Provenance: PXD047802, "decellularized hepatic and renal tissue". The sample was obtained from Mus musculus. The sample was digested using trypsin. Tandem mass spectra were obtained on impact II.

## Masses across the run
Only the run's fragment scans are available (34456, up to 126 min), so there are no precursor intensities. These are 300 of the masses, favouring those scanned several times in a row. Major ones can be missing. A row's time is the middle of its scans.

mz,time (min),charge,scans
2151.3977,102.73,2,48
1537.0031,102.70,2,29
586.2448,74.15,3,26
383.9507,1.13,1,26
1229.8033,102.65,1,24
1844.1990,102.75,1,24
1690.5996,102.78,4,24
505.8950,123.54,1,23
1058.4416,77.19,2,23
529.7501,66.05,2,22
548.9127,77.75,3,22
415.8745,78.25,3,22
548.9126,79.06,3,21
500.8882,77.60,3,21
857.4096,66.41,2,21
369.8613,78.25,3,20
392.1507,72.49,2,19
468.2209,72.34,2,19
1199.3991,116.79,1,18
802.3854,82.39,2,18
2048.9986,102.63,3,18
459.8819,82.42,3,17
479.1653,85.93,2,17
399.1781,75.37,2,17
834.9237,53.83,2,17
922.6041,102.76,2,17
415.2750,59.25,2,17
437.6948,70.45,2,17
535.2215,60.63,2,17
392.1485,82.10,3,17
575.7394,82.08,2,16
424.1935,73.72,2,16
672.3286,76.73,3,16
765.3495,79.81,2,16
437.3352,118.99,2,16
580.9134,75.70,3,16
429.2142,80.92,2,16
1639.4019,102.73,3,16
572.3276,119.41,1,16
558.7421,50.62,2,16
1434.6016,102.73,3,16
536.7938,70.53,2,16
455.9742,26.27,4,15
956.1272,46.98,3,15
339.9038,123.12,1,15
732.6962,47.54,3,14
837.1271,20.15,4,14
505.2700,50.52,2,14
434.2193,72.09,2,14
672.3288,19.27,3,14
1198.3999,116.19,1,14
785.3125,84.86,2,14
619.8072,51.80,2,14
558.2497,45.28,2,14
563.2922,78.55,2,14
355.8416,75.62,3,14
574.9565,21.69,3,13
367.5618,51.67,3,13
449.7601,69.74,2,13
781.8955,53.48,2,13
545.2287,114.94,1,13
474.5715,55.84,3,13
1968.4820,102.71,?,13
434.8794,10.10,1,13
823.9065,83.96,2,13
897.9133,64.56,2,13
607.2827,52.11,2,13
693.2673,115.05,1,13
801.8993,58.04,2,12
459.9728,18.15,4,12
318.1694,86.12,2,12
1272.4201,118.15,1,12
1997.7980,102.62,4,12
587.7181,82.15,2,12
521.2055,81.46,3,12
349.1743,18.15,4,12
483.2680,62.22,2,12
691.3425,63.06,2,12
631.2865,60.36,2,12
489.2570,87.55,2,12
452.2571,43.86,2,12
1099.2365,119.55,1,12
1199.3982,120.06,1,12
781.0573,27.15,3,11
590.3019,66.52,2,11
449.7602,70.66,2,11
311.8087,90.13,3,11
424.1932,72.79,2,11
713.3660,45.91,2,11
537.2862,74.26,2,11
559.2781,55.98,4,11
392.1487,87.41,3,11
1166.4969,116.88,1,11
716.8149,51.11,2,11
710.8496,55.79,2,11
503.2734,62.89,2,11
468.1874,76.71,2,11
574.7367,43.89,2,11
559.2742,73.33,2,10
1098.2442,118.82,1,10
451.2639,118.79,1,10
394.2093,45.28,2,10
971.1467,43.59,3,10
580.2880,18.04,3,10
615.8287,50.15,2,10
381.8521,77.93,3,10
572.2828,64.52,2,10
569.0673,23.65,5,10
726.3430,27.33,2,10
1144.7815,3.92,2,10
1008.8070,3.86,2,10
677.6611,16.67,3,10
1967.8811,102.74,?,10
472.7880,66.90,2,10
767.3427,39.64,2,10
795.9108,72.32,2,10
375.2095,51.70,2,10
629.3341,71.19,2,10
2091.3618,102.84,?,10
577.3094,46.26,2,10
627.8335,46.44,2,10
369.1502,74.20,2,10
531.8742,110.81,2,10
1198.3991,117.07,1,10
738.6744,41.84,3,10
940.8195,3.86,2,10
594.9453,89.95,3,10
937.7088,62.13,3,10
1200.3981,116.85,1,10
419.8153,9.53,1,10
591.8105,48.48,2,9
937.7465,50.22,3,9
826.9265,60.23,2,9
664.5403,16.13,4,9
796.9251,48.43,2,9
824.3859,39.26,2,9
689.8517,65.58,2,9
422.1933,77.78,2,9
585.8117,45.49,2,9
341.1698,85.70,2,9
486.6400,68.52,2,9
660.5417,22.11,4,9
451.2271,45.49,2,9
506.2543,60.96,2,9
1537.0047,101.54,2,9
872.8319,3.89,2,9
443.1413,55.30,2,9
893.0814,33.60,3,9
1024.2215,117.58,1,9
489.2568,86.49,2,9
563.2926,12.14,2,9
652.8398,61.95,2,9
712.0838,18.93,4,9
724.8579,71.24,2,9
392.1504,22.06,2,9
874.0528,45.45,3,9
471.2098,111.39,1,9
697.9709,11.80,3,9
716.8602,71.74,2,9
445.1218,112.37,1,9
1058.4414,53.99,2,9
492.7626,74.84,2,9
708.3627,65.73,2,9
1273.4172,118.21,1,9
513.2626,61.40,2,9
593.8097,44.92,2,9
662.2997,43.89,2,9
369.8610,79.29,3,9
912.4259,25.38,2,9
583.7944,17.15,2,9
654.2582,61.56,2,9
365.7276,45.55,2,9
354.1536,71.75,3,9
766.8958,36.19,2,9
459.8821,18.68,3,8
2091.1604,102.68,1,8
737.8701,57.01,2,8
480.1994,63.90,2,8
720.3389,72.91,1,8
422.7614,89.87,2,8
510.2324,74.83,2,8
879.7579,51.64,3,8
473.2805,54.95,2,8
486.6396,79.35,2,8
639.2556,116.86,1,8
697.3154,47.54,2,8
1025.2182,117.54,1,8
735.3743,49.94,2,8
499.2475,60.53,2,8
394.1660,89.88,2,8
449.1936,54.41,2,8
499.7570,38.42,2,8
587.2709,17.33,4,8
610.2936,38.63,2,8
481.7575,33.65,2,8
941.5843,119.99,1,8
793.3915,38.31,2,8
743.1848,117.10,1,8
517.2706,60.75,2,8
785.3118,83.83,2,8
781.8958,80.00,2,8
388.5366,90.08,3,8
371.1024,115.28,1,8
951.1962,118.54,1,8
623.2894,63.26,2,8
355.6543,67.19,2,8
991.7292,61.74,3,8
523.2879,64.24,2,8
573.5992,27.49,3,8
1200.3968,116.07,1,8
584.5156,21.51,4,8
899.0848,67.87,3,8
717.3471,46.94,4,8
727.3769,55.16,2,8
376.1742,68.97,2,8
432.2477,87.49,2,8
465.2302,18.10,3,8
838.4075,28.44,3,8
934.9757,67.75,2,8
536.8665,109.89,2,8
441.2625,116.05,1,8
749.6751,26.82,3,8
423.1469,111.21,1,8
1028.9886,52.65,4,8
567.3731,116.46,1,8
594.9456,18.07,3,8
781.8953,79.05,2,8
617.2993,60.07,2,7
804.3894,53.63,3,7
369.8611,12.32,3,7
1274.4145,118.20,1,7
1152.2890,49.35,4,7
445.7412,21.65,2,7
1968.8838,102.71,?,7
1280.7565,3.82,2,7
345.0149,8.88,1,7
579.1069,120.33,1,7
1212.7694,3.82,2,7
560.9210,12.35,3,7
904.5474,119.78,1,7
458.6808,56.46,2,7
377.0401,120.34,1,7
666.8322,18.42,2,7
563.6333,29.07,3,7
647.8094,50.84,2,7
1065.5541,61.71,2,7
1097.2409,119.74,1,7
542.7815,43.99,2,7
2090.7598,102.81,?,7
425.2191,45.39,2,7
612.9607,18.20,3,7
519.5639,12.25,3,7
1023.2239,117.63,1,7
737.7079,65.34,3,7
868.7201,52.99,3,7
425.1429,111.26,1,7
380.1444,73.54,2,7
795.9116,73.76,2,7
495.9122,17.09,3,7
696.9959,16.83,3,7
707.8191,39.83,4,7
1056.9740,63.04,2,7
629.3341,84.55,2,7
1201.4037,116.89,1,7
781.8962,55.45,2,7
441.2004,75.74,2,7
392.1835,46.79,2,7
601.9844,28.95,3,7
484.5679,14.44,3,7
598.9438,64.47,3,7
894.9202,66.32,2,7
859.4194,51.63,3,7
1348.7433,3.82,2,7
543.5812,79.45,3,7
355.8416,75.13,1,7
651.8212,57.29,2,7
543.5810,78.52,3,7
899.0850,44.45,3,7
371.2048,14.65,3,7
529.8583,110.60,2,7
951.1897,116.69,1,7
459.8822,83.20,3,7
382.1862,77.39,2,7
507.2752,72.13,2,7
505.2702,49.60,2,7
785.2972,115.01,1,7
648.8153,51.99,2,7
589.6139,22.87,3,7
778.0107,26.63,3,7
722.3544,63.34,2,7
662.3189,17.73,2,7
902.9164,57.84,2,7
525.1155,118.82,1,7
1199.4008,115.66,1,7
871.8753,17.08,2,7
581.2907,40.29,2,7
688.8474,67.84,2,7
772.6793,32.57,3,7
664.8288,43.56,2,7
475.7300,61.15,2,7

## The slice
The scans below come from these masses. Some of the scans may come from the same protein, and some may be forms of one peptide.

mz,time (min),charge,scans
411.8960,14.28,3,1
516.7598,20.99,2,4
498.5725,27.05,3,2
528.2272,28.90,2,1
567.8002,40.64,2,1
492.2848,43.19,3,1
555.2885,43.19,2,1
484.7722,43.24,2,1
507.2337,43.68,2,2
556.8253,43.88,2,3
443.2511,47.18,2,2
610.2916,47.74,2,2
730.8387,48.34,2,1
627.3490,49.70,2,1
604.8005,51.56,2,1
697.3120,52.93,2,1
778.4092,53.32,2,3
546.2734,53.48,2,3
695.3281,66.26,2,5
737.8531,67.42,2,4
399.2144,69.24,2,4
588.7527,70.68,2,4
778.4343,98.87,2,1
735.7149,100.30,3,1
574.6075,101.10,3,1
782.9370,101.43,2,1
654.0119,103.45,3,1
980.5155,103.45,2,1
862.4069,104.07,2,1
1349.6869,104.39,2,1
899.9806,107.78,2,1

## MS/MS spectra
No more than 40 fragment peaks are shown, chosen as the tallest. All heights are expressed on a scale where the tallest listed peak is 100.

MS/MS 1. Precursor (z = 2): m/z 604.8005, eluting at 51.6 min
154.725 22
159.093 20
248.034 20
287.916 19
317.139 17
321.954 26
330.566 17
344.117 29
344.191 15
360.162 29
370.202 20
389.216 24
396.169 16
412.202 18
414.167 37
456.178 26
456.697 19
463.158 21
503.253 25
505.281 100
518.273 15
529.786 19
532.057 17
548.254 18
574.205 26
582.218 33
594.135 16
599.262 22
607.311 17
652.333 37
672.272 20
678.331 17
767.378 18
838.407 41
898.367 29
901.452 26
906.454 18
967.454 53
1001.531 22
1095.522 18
Peak assignments:
505.281 y4
652.333 y5
767.378 y6
838.407 y7
967.454 y8
1095.522 y9
548.254 y9++
Candidate peptides:
1. IQEADFPFNK: secure, 99%
From: Amino acid transporter heavy chain SLC3A1 (Slc3a1, Q91WV7)

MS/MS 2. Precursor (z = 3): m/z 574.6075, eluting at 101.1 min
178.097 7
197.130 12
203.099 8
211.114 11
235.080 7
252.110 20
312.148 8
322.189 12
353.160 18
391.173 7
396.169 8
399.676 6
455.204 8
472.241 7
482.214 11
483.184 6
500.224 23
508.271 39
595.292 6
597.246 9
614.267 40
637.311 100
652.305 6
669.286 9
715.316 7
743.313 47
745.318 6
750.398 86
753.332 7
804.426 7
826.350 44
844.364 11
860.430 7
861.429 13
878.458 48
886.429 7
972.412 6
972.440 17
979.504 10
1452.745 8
Peak assignments:
322.189 y2
508.271 y3
637.311 y4
750.398 y5
878.458 y6
979.504 y7
252.110 b2
353.160 b3
500.224 b4
614.267 b5
743.313 b6
844.364 b7
972.412 b8
861.429 y6-NH3
235.080 b2-NH3
482.214 b4-H2O
597.246 b5-NH3
826.350 b7-H2O
715.316 a6
472.241 ETQI internal
Candidate peptides:
1. NHTFNETQIEWFR: secure, 99%
From: Aconitate hydratase, mitochondrial (Aco2, Q99KI0)

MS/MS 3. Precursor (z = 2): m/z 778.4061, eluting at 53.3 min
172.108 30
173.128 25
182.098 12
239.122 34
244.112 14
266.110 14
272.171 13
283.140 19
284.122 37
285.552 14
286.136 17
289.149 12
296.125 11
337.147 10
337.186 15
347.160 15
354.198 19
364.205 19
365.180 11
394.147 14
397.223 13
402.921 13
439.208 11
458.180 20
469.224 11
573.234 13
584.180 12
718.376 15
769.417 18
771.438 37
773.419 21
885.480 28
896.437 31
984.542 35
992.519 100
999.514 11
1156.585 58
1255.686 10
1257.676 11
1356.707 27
Peak assignments:
771.438 y7
885.480 y8
984.542 y9
1156.585 y11
1255.686 y12
1356.707 y13
283.140 b3-H2O
284.122 b3-NH3
172.108 a2
Candidate peptides:
1. QATVGDVNTDRPGLL: probable, 85%
From: Acyl-CoA-binding protein (Dbi, P31786)

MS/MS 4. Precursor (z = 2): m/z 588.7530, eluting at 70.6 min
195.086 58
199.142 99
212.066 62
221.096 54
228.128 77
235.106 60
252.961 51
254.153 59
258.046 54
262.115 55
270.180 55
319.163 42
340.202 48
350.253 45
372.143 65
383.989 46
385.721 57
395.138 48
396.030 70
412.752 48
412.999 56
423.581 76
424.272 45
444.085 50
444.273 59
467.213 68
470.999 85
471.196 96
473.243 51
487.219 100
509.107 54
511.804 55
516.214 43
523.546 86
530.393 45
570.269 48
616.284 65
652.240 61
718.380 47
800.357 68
Peak assignments:
262.115 y2
199.142 b2
800.357 b7
Candidate peptides:
1. VVDDWANDGW: uncertain, 50%
From: Calnexin (Canx, P35564), if the peptide is right

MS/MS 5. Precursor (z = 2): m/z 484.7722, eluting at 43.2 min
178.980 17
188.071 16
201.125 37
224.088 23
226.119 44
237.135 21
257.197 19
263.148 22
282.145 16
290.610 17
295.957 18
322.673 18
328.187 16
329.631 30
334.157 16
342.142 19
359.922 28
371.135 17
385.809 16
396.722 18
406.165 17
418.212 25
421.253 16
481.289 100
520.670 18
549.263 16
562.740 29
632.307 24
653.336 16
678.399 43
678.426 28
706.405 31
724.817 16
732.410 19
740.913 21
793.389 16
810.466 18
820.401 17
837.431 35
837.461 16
Peak assignments:
263.148 y2
481.289 b5
706.405 b7
837.431 b8
820.401 b8-NH3
Candidate peptides:
1. RIPGGPQMI: uncertain, 45%
From: Selenium-binding protein 2 (Selenbp2, Q63836) (or a close relative), if the peptide is right

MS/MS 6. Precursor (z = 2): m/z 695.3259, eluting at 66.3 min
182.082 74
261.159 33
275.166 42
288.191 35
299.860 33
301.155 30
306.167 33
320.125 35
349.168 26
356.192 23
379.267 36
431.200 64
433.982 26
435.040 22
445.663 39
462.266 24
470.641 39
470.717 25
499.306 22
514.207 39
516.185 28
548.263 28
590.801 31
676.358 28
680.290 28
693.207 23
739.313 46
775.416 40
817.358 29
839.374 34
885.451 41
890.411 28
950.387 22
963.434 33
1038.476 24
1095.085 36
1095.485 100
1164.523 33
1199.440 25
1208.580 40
Peak assignments:
182.082 y1
320.125 b3
739.313 b7
1038.476 b10
1095.485 b11
1208.580 b12
950.387 b9-NH3
Candidate peptides:
1. DGFNPAHVEAGLY: favoured, 65%
From: Selenium-binding protein 2 (Selenbp2, Q63836) (or a close relative), if the peptide is right

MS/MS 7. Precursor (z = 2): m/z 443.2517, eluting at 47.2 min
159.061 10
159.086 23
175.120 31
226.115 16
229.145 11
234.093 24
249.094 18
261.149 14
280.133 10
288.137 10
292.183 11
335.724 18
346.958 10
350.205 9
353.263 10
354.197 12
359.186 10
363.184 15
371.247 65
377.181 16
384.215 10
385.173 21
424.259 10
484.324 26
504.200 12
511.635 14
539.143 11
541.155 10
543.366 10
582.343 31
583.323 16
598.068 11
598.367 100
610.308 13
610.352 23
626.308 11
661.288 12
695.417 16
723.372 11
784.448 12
Peak assignments:
175.120 y1
371.247 y3
484.324 y4
598.367 y5
784.448 y6
288.137 b2
384.215 y6-NH3++
424.259 NIPV internal
Candidate peptides:
1. TWNIPVR: secure, 98%
From: Glutamyl aminopeptidase (Enpep, P16406)

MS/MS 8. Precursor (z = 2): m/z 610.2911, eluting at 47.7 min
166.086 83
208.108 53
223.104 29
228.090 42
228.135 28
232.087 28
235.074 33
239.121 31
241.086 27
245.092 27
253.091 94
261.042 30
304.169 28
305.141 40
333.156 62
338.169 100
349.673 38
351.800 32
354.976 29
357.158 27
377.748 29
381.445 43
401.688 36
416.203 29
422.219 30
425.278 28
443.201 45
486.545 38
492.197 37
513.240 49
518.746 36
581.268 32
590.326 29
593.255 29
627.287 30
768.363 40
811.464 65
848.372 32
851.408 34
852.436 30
Peak assignments:
166.086 y1
223.104 y2
513.240 b4
768.363 b7
333.156 y3-H2O
593.255 y6-NH3
851.408 b8-H2O
518.746 b10-H2O++
Candidate peptides:
1. FLHDPSATQGF: favoured, 80%
From: Selenium-binding protein 2 (Selenbp2, Q63836) (or a close relative), if the peptide is right

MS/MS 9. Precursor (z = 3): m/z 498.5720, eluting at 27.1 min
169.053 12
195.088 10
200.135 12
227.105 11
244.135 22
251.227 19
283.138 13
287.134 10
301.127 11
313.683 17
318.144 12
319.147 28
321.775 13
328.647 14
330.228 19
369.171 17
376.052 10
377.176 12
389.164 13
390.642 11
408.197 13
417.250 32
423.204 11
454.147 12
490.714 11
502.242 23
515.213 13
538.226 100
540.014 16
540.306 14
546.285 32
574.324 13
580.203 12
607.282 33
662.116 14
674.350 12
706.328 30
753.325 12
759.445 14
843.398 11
Peak assignments:
417.250 y3
546.285 y4
674.350 y5
195.088 b2
423.204 b4
538.226 b5
318.144 b6++
706.328 b7
287.134 y2-NH3
Candidate peptides:
1. GHLDDPANQEIER: secure, 99%
From: Aconitate hydratase, mitochondrial (Aco2, Q99KI0)

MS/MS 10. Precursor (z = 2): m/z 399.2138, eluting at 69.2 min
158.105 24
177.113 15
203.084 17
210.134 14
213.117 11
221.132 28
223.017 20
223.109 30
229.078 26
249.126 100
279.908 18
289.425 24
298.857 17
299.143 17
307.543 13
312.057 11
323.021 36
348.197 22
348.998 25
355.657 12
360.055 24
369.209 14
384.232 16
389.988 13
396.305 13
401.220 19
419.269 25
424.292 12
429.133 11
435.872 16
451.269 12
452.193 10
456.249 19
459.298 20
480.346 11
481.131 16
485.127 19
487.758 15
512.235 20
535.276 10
Peak assignments:
223.109 y2
249.126 b2
348.197 b3
221.132 a2
Candidate peptides:
1. TFVVQGF: favoured, 75%
From: Glutamate dehydrogenase 1, mitochondrial (Glud1, P26443), if the peptide is right

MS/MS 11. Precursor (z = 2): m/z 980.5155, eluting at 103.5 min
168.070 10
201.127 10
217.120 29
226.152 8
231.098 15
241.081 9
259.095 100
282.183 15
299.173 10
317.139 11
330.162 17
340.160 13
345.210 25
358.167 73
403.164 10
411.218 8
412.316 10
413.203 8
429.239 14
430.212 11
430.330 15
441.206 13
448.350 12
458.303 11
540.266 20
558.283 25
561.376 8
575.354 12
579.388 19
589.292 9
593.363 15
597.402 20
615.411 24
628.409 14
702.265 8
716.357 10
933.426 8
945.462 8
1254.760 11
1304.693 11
Peak assignments:
217.120 y2
345.210 y3
458.303 y4
628.409 y6
259.095 b2
358.167 b3
558.283 b5
241.081 b2-H2O
540.266 b5-H2O
231.098 a2
201.127 VT internal
299.173 QGL internal
403.164 DTW internal
429.239 EVVT internal
Candidate peptides:
1. EEVVTIDTWMQGLLKPT: favoured, 80%
From: Glutathione S-transferase P 1 (Gstp1, P19157) (or a close relative), if the peptide is right

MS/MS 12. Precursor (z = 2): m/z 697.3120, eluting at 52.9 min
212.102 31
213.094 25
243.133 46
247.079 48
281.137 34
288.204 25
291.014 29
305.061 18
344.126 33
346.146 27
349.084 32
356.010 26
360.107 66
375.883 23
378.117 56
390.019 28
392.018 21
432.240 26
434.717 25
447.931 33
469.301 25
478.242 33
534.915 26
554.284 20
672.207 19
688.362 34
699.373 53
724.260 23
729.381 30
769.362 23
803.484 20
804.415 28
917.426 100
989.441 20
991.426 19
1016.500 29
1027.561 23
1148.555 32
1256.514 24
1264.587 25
Peak assignments:
288.204 y2
688.362 y6
917.426 y8
1016.500 y9
247.079 b2
378.117 b3
360.107 b3-H2O
346.146 DMV internal
Candidate peptides:
1. MDMVNDGVEDLR: uncertain, 60%
From: Glutathione S-transferase P 1 (Gstp1, P19157), if the peptide is right

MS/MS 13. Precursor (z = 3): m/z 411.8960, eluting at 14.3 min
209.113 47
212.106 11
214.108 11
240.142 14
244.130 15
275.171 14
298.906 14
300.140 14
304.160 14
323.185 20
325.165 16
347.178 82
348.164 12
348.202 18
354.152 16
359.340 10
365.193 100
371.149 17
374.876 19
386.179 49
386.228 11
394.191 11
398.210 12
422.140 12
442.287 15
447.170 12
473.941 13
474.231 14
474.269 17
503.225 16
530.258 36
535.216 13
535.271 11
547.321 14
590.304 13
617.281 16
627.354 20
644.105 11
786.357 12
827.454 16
Peak assignments:
275.171 y2
474.269 y4
365.193 b3
590.304 b5
627.354 y6-NH3
347.178 b3-H2O
348.164 b3-NH3
535.271 b10-H2O++
Candidate peptides:
1. HVQPQVAAQQK: uncertain, 40%
From: Villin-1 (Vil1, Q62468), if the peptide is right

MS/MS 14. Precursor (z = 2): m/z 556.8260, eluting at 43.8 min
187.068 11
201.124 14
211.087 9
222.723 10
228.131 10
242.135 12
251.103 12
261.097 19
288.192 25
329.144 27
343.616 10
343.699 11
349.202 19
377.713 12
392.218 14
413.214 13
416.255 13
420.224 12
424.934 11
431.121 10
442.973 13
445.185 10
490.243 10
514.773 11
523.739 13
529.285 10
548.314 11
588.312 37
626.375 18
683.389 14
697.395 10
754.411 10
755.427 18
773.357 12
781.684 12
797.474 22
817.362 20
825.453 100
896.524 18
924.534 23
Peak assignments:
288.192 y3
416.255 y5
697.395 b7
349.202 b7++
754.411 b8
377.713 b8++
825.453 b9
924.534 b10
896.524 a10
548.314 parent-NH3++
228.131 GAV internal
Candidate peptides:
1. TRPTVAAGAVGL: uncertain, 40%
From: Medium-chain specific acyl-CoA dehydrogenase, mitochondrial (Acadm, P45952), if the peptide is right

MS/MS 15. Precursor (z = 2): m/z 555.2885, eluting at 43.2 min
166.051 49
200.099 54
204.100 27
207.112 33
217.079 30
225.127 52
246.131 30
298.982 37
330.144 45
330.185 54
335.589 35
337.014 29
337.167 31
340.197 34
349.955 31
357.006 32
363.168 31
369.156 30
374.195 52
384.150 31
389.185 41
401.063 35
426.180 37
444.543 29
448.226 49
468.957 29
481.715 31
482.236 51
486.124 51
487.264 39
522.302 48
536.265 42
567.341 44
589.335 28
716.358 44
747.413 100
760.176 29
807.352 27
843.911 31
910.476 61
Peak assignments:
522.302 y4
747.413 y6
910.476 y7
363.168 b3
Candidate peptides:
1. AQYPQFISR: uncertain, 50%
From: 4-aminobutyrate aminotransferase, mitochondrial (Abat, P61922), if the peptide is right

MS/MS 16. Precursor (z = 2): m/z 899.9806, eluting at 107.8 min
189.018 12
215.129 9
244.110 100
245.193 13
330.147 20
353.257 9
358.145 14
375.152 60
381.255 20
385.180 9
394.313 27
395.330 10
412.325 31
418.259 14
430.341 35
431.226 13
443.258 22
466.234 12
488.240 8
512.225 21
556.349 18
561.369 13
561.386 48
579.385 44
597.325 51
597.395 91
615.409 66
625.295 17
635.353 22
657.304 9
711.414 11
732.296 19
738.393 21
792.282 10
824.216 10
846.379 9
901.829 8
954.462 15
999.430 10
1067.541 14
Peak assignments: none made
Candidate peptides: no peptide assigned

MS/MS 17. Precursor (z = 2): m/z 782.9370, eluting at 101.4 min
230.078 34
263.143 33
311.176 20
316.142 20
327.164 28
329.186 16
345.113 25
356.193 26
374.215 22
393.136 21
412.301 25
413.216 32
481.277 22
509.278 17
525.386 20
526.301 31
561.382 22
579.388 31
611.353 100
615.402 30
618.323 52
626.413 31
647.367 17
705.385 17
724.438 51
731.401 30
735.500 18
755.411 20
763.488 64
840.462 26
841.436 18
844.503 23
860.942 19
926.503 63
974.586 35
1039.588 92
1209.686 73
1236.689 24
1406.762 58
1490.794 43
Peak assignments:
611.353 y5
724.438 y6
926.503 y8
1039.588 y9
1209.686 y11
356.193 b3
413.216 b4
526.301 b5
841.436 b8
509.278 b5-NH3
Candidate peptides:
1. NLQGIISDLPPELR: probable, 85%
From: Amino acid transporter heavy chain SLC3A1 (Slc3a1, Q91WV7)

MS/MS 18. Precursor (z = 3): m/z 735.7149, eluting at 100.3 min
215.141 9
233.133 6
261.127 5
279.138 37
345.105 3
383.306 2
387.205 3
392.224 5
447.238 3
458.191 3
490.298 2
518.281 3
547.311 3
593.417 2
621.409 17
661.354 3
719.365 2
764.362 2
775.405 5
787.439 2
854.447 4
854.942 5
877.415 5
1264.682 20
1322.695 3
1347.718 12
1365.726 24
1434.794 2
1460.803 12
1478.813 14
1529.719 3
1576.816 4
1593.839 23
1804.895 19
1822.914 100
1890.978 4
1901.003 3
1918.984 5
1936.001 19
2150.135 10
Peak assignments: none made
Candidate peptides: no reliable match

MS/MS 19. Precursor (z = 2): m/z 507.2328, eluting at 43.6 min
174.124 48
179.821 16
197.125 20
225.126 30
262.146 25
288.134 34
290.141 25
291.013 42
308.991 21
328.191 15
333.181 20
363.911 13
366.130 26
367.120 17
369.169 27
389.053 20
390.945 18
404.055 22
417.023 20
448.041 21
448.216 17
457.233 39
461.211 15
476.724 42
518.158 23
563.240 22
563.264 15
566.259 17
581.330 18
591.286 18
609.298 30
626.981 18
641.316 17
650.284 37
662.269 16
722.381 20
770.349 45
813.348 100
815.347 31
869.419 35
Peak assignments:
448.216 y3
563.240 y4
650.284 y5
813.348 y6
Candidate peptides:
1. SLYSDWDK: secure, 99%
From: Selenium-binding protein 2 (Selenbp2, Q63836)

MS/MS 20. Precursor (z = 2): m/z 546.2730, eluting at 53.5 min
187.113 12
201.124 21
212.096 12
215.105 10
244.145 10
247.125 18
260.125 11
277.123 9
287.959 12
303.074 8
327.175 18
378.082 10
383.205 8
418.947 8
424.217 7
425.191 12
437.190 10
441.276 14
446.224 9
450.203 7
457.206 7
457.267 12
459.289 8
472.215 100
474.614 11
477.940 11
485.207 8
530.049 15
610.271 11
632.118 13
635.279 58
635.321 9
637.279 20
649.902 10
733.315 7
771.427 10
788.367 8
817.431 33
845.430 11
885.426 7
Peak assignments: none made
Candidate peptides: no reliable match

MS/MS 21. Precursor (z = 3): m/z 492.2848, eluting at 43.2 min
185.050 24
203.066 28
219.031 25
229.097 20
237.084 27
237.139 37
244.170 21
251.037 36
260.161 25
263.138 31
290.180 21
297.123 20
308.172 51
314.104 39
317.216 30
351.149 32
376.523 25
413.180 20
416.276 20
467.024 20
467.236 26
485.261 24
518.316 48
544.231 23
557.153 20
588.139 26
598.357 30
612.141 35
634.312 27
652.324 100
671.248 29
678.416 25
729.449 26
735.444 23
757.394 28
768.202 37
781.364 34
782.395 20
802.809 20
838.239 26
Peak assignments:
317.216 y3
244.170 y5++
729.449 y7
237.139 b2
308.172 b3
518.316 b5
598.357 y6-NH3
Candidate peptides:
1. HVAPILDNQAVAVK: uncertain, 45%
From: Podocalyxin (Podxl, Q9R0M4), if the peptide is right

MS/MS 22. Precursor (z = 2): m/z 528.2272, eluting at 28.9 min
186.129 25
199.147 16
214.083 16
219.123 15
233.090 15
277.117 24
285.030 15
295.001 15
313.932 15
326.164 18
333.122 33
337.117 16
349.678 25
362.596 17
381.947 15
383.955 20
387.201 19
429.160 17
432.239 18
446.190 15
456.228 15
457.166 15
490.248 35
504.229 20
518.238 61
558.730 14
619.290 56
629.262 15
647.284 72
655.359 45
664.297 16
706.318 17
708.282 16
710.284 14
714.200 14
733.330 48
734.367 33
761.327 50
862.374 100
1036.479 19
Peak assignments:
387.201 b3
518.238 b4
647.284 b5
761.327 b6
277.117 y2-H2O
629.262 b5-H2O
490.248 a4
619.290 a5
733.330 a6
Candidate peptides:
1. RTEMENEF: probable, 95%
From: Keratin, type II cytoskeletal 8 (Krt8, P11679) (or a close relative)

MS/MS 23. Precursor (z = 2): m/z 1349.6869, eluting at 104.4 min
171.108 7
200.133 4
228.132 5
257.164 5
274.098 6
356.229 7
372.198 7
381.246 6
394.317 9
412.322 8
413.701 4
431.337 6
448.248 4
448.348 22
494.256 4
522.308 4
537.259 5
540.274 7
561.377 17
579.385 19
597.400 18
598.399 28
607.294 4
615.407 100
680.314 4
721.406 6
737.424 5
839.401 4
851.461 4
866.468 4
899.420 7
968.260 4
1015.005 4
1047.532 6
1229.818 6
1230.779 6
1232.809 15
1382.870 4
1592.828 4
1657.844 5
Peak assignments:
537.259 y5
737.424 b7
Candidate peptides:
1. QLDPLGILDADLDSSVPADIISSTDK: uncertain, 55%
From: 2-oxoglutarate dehydrogenase complex component E1 (Ogdh, Q60597), if the peptide is right

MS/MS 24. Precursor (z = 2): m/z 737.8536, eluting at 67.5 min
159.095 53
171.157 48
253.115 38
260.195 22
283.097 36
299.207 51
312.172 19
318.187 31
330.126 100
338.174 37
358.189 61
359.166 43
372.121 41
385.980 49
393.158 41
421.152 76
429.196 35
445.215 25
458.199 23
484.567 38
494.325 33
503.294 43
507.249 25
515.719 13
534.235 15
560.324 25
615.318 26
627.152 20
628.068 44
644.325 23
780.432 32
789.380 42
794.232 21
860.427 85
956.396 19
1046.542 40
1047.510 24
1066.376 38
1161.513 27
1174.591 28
Peak assignments:
260.195 y2
503.294 y4
560.324 y5
338.174 y6++
789.380 y7
860.427 y8
1161.513 y10
429.196 b4
299.207 y3-H2O
330.126 VDD internal
Candidate peptides:
1. VVDDWANDGWGLK: secure, 99%
From: Calnexin (Canx, P35564)

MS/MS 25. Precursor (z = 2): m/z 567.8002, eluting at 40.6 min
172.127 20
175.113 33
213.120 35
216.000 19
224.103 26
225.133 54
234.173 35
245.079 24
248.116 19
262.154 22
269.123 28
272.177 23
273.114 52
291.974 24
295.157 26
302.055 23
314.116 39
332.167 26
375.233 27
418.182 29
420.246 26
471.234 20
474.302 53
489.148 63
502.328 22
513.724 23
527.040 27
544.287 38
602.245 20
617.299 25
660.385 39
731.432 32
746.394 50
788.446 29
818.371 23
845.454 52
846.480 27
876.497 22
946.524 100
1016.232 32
Peak assignments:
262.154 y2
375.233 y3
474.302 y4
660.385 y5
731.432 y6
788.446 y7
845.454 y8
946.524 y9
Candidate peptides:
1. STTGGAWVISR: secure, 99%
From: Flavin-containing monooxygenase 1 (Fmo1, P50285)

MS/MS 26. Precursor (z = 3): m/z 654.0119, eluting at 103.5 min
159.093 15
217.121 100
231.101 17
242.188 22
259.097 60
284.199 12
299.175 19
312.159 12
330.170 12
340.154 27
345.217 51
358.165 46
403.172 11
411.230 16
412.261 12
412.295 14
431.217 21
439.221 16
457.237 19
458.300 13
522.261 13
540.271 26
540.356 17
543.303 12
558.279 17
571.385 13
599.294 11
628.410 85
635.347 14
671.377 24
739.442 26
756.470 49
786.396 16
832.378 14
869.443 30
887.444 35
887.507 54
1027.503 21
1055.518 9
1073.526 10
Peak assignments:
217.121 y2
345.217 y3
458.300 y4
571.385 y5
628.410 y6
756.470 y7
887.507 y8
259.097 b2
358.165 b3
457.237 b4
558.279 b5
786.396 b7
887.444 b8
1073.526 b9
739.442 y7-NH3
340.154 b3-H2O
439.221 b4-H2O
540.271 b5-H2O
1055.518 b9-H2O
231.101 a2
330.170 a3
242.188 LK internal
284.199 GLL internal
299.175 QGL internal
412.261 QGLL internal
412.295 GLLK internal
431.217 TIDT internal
159.093 immonium W
Candidate peptides:
1. EEVVTIDTWMQGLLKPT: secure, 99%
From: Glutathione S-transferase P 1 (Gstp1, P19157) (or a close relative)

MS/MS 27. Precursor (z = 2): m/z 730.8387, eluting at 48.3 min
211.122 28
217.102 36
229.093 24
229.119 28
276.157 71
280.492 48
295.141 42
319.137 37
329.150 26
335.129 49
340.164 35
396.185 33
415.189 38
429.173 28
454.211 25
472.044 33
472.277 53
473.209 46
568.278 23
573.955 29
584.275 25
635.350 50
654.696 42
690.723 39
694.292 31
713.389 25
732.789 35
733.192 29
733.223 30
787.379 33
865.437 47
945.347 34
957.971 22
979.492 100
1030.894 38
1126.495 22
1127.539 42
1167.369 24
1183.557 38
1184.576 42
Peak assignments:
276.157 y2
472.277 y4
635.350 y5
865.437 y7
979.492 y8
1183.557 y10
335.129 b4
Candidate peptides:
1. GGYGFNTEYPVEK: secure, 99%
From: Medium-chain specific acyl-CoA dehydrogenase, mitochondrial (Acadm, P45952)

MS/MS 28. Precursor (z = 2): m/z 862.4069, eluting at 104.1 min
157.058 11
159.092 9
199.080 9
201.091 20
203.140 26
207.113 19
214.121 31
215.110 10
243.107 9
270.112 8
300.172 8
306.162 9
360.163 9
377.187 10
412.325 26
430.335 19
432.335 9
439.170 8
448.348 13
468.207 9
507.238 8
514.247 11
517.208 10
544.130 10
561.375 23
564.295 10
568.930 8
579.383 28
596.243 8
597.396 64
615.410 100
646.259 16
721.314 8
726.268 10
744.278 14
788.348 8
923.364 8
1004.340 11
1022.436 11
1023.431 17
Peak assignments:
203.140 y2
214.121 b2
377.187 b3
721.314 b7
1022.436 b9
360.163 b3-NH3
159.092 immonium W
Candidate peptides:
1. VNYEGGTWDWIAEAL: favoured, 75%
From: Glutamyl aminopeptidase (Enpep, P16406), if the peptide is right

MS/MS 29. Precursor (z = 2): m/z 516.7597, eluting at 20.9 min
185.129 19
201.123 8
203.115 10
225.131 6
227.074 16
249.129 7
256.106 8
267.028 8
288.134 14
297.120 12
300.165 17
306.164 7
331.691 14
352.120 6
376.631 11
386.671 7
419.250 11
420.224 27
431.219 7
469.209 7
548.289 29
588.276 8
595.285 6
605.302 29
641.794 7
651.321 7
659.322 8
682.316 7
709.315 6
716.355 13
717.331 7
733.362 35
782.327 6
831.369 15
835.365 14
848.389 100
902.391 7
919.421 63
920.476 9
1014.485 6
Peak assignments:
420.224 y3
548.289 y4
605.302 y5
733.362 y6
848.389 y7
919.421 y8
185.129 b2
588.276 y5-NH3
831.369 y7-NH3
902.391 y8-NH3
595.285 b6-H2O
682.316 b7-H2O
Candidate peptides:
1. LADQGQSWK: secure, 99%
From: Glutathione S-transferase P 1 (Gstp1, P19157) (or a close relative)

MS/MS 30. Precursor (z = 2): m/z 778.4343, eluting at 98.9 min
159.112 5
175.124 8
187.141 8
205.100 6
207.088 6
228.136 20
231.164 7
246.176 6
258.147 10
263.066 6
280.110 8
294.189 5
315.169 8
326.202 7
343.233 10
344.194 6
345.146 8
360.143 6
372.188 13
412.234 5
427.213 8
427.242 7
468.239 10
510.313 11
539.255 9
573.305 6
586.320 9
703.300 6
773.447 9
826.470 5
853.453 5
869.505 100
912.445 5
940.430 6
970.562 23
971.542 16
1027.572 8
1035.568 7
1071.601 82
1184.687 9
Peak assignments:
869.505 y7
970.562 y8
1071.601 y9
1184.687 y10
258.147 b3
372.188 b4
586.320 b6
344.194 a4
228.136 LN internal
315.169 SLN internal
Candidate peptides:
1. GSLNITTPGIQIWR: probable, 90%
From: Villin-1 (Vil1, Q62468)

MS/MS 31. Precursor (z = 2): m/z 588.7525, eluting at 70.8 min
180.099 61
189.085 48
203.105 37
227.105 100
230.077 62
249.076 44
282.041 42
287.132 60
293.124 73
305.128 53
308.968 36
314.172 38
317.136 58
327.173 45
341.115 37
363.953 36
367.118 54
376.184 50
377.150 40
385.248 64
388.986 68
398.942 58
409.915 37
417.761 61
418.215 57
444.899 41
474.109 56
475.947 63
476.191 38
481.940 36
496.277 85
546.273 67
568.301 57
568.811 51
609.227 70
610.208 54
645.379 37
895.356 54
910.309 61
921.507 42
Peak assignments:
377.150 y3
314.172 b3
Candidate peptides:
1. VVDDWANDGW: outside chance, 25%
From: Calnexin (Canx, P35564), if the peptide is right

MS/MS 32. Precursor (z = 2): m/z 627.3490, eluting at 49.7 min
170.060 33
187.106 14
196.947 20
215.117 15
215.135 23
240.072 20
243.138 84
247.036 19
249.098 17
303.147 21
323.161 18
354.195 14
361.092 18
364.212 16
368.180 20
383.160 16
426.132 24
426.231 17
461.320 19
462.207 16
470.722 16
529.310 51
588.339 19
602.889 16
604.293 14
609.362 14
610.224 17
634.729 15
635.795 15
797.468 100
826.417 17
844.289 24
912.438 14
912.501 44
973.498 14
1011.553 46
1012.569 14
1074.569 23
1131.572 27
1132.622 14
Peak assignments:
797.468 y7
912.501 y8
1011.553 y9
243.138 b2
215.135 a2
Candidate peptides:
1. LEVDPNIQAVR: probable, 90%
From: Keratin, type II cytoskeletal 8 (Krt8, P11679) (or a close relative)

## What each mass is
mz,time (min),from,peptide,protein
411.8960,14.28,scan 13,HVQPQVAAQQK (only a guess),"Vil1, if the peptide is right"
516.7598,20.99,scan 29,LADQGQSWK,Gstp1 (or a close relative)
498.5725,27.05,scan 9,GHLDDPANQEIER,Aco2
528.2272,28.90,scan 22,RTEMENEF,Krt8 (or a close relative)
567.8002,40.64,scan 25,STTGGAWVISR,Fmo1
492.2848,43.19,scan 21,HVAPILDNQAVAVK (only a guess),"Podxl, if the peptide is right"
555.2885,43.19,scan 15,AQYPQFISR (only a guess),"Abat, if the peptide is right"
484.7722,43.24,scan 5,RIPGGPQMI (only a guess),"Selenbp2 (or a close relative), if the peptide is right"
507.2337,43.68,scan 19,SLYSDWDK,Selenbp2
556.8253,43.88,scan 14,TRPTVAAGAVGL (only a guess),"Acadm, if the peptide is right"
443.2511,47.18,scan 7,TWNIPVR,Enpep
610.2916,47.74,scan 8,FLHDPSATQGF (uncertain),"Selenbp2 (or a close relative), if the peptide is right"
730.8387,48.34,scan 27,GGYGFNTEYPVEK,Acadm
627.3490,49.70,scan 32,LEVDPNIQAVR,Krt8 (or a close relative)
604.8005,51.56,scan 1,IQEADFPFNK,Slc3a1
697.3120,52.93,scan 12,MDMVNDGVEDLR (uncertain),"Gstp1, if the peptide is right"
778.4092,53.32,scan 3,QATVGDVNTDRPGLL,Dbi
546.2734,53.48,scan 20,unassigned,-
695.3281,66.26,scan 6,DGFNPAHVEAGLY (uncertain),"Selenbp2 (or a close relative), if the peptide is right"
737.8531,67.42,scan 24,VVDDWANDGWGLK,Canx
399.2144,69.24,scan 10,TFVVQGF (uncertain),"Glud1, if the peptide is right"
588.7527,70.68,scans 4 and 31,VVDDWANDGW (uncertain),"Canx, if the peptide is right"
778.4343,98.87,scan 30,GSLNITTPGIQIWR,Vil1
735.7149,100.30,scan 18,unassigned,-
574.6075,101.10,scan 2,NHTFNETQIEWFR,Aco2
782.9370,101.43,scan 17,NLQGIISDLPPELR,Slc3a1
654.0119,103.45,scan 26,EEVVTIDTWMQGLLKPT,Gstp1 (or a close relative)
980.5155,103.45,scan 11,EEVVTIDTWMQGLLKPT (uncertain),"Gstp1 (or a close relative), if the peptide is right"
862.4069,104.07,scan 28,VNYEGGTWDWIAEAL (uncertain),"Enpep, if the peptide is right"
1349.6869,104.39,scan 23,QLDPLGILDADLDSSVPADIISSTDK (uncertain),"Ogdh, if the peptide is right"
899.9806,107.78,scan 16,unassigned,-

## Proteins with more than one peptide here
- Scans 1 and 17: 2 peptides of Amino acid transporter heavy chain SLC3A1 (Slc3a1, Q91WV7). These scans cover residues 401-410 and 606-619 of its 685 residues.
- Scans 2 and 9: 2 peptides of Aconitate hydratase, mitochondrial (Aco2, Q99KI0). These scans cover residues 72-84 and 755-767 of its 780 residues.
- Scans 22 and 32: 2 peptides of Keratin, type II cytoskeletal 8 (Krt8, P11679). These scans cover residues 84-94 and 192-199 of its 490 residues.
- Scans 26 and 29: 2 peptides of Glutathione S-transferase P 1 (Gstp1, P19157). These scans cover residues 22-47 of its 210 residues. Each could also come from a close relative. Scans 11 and 12 may belong here too.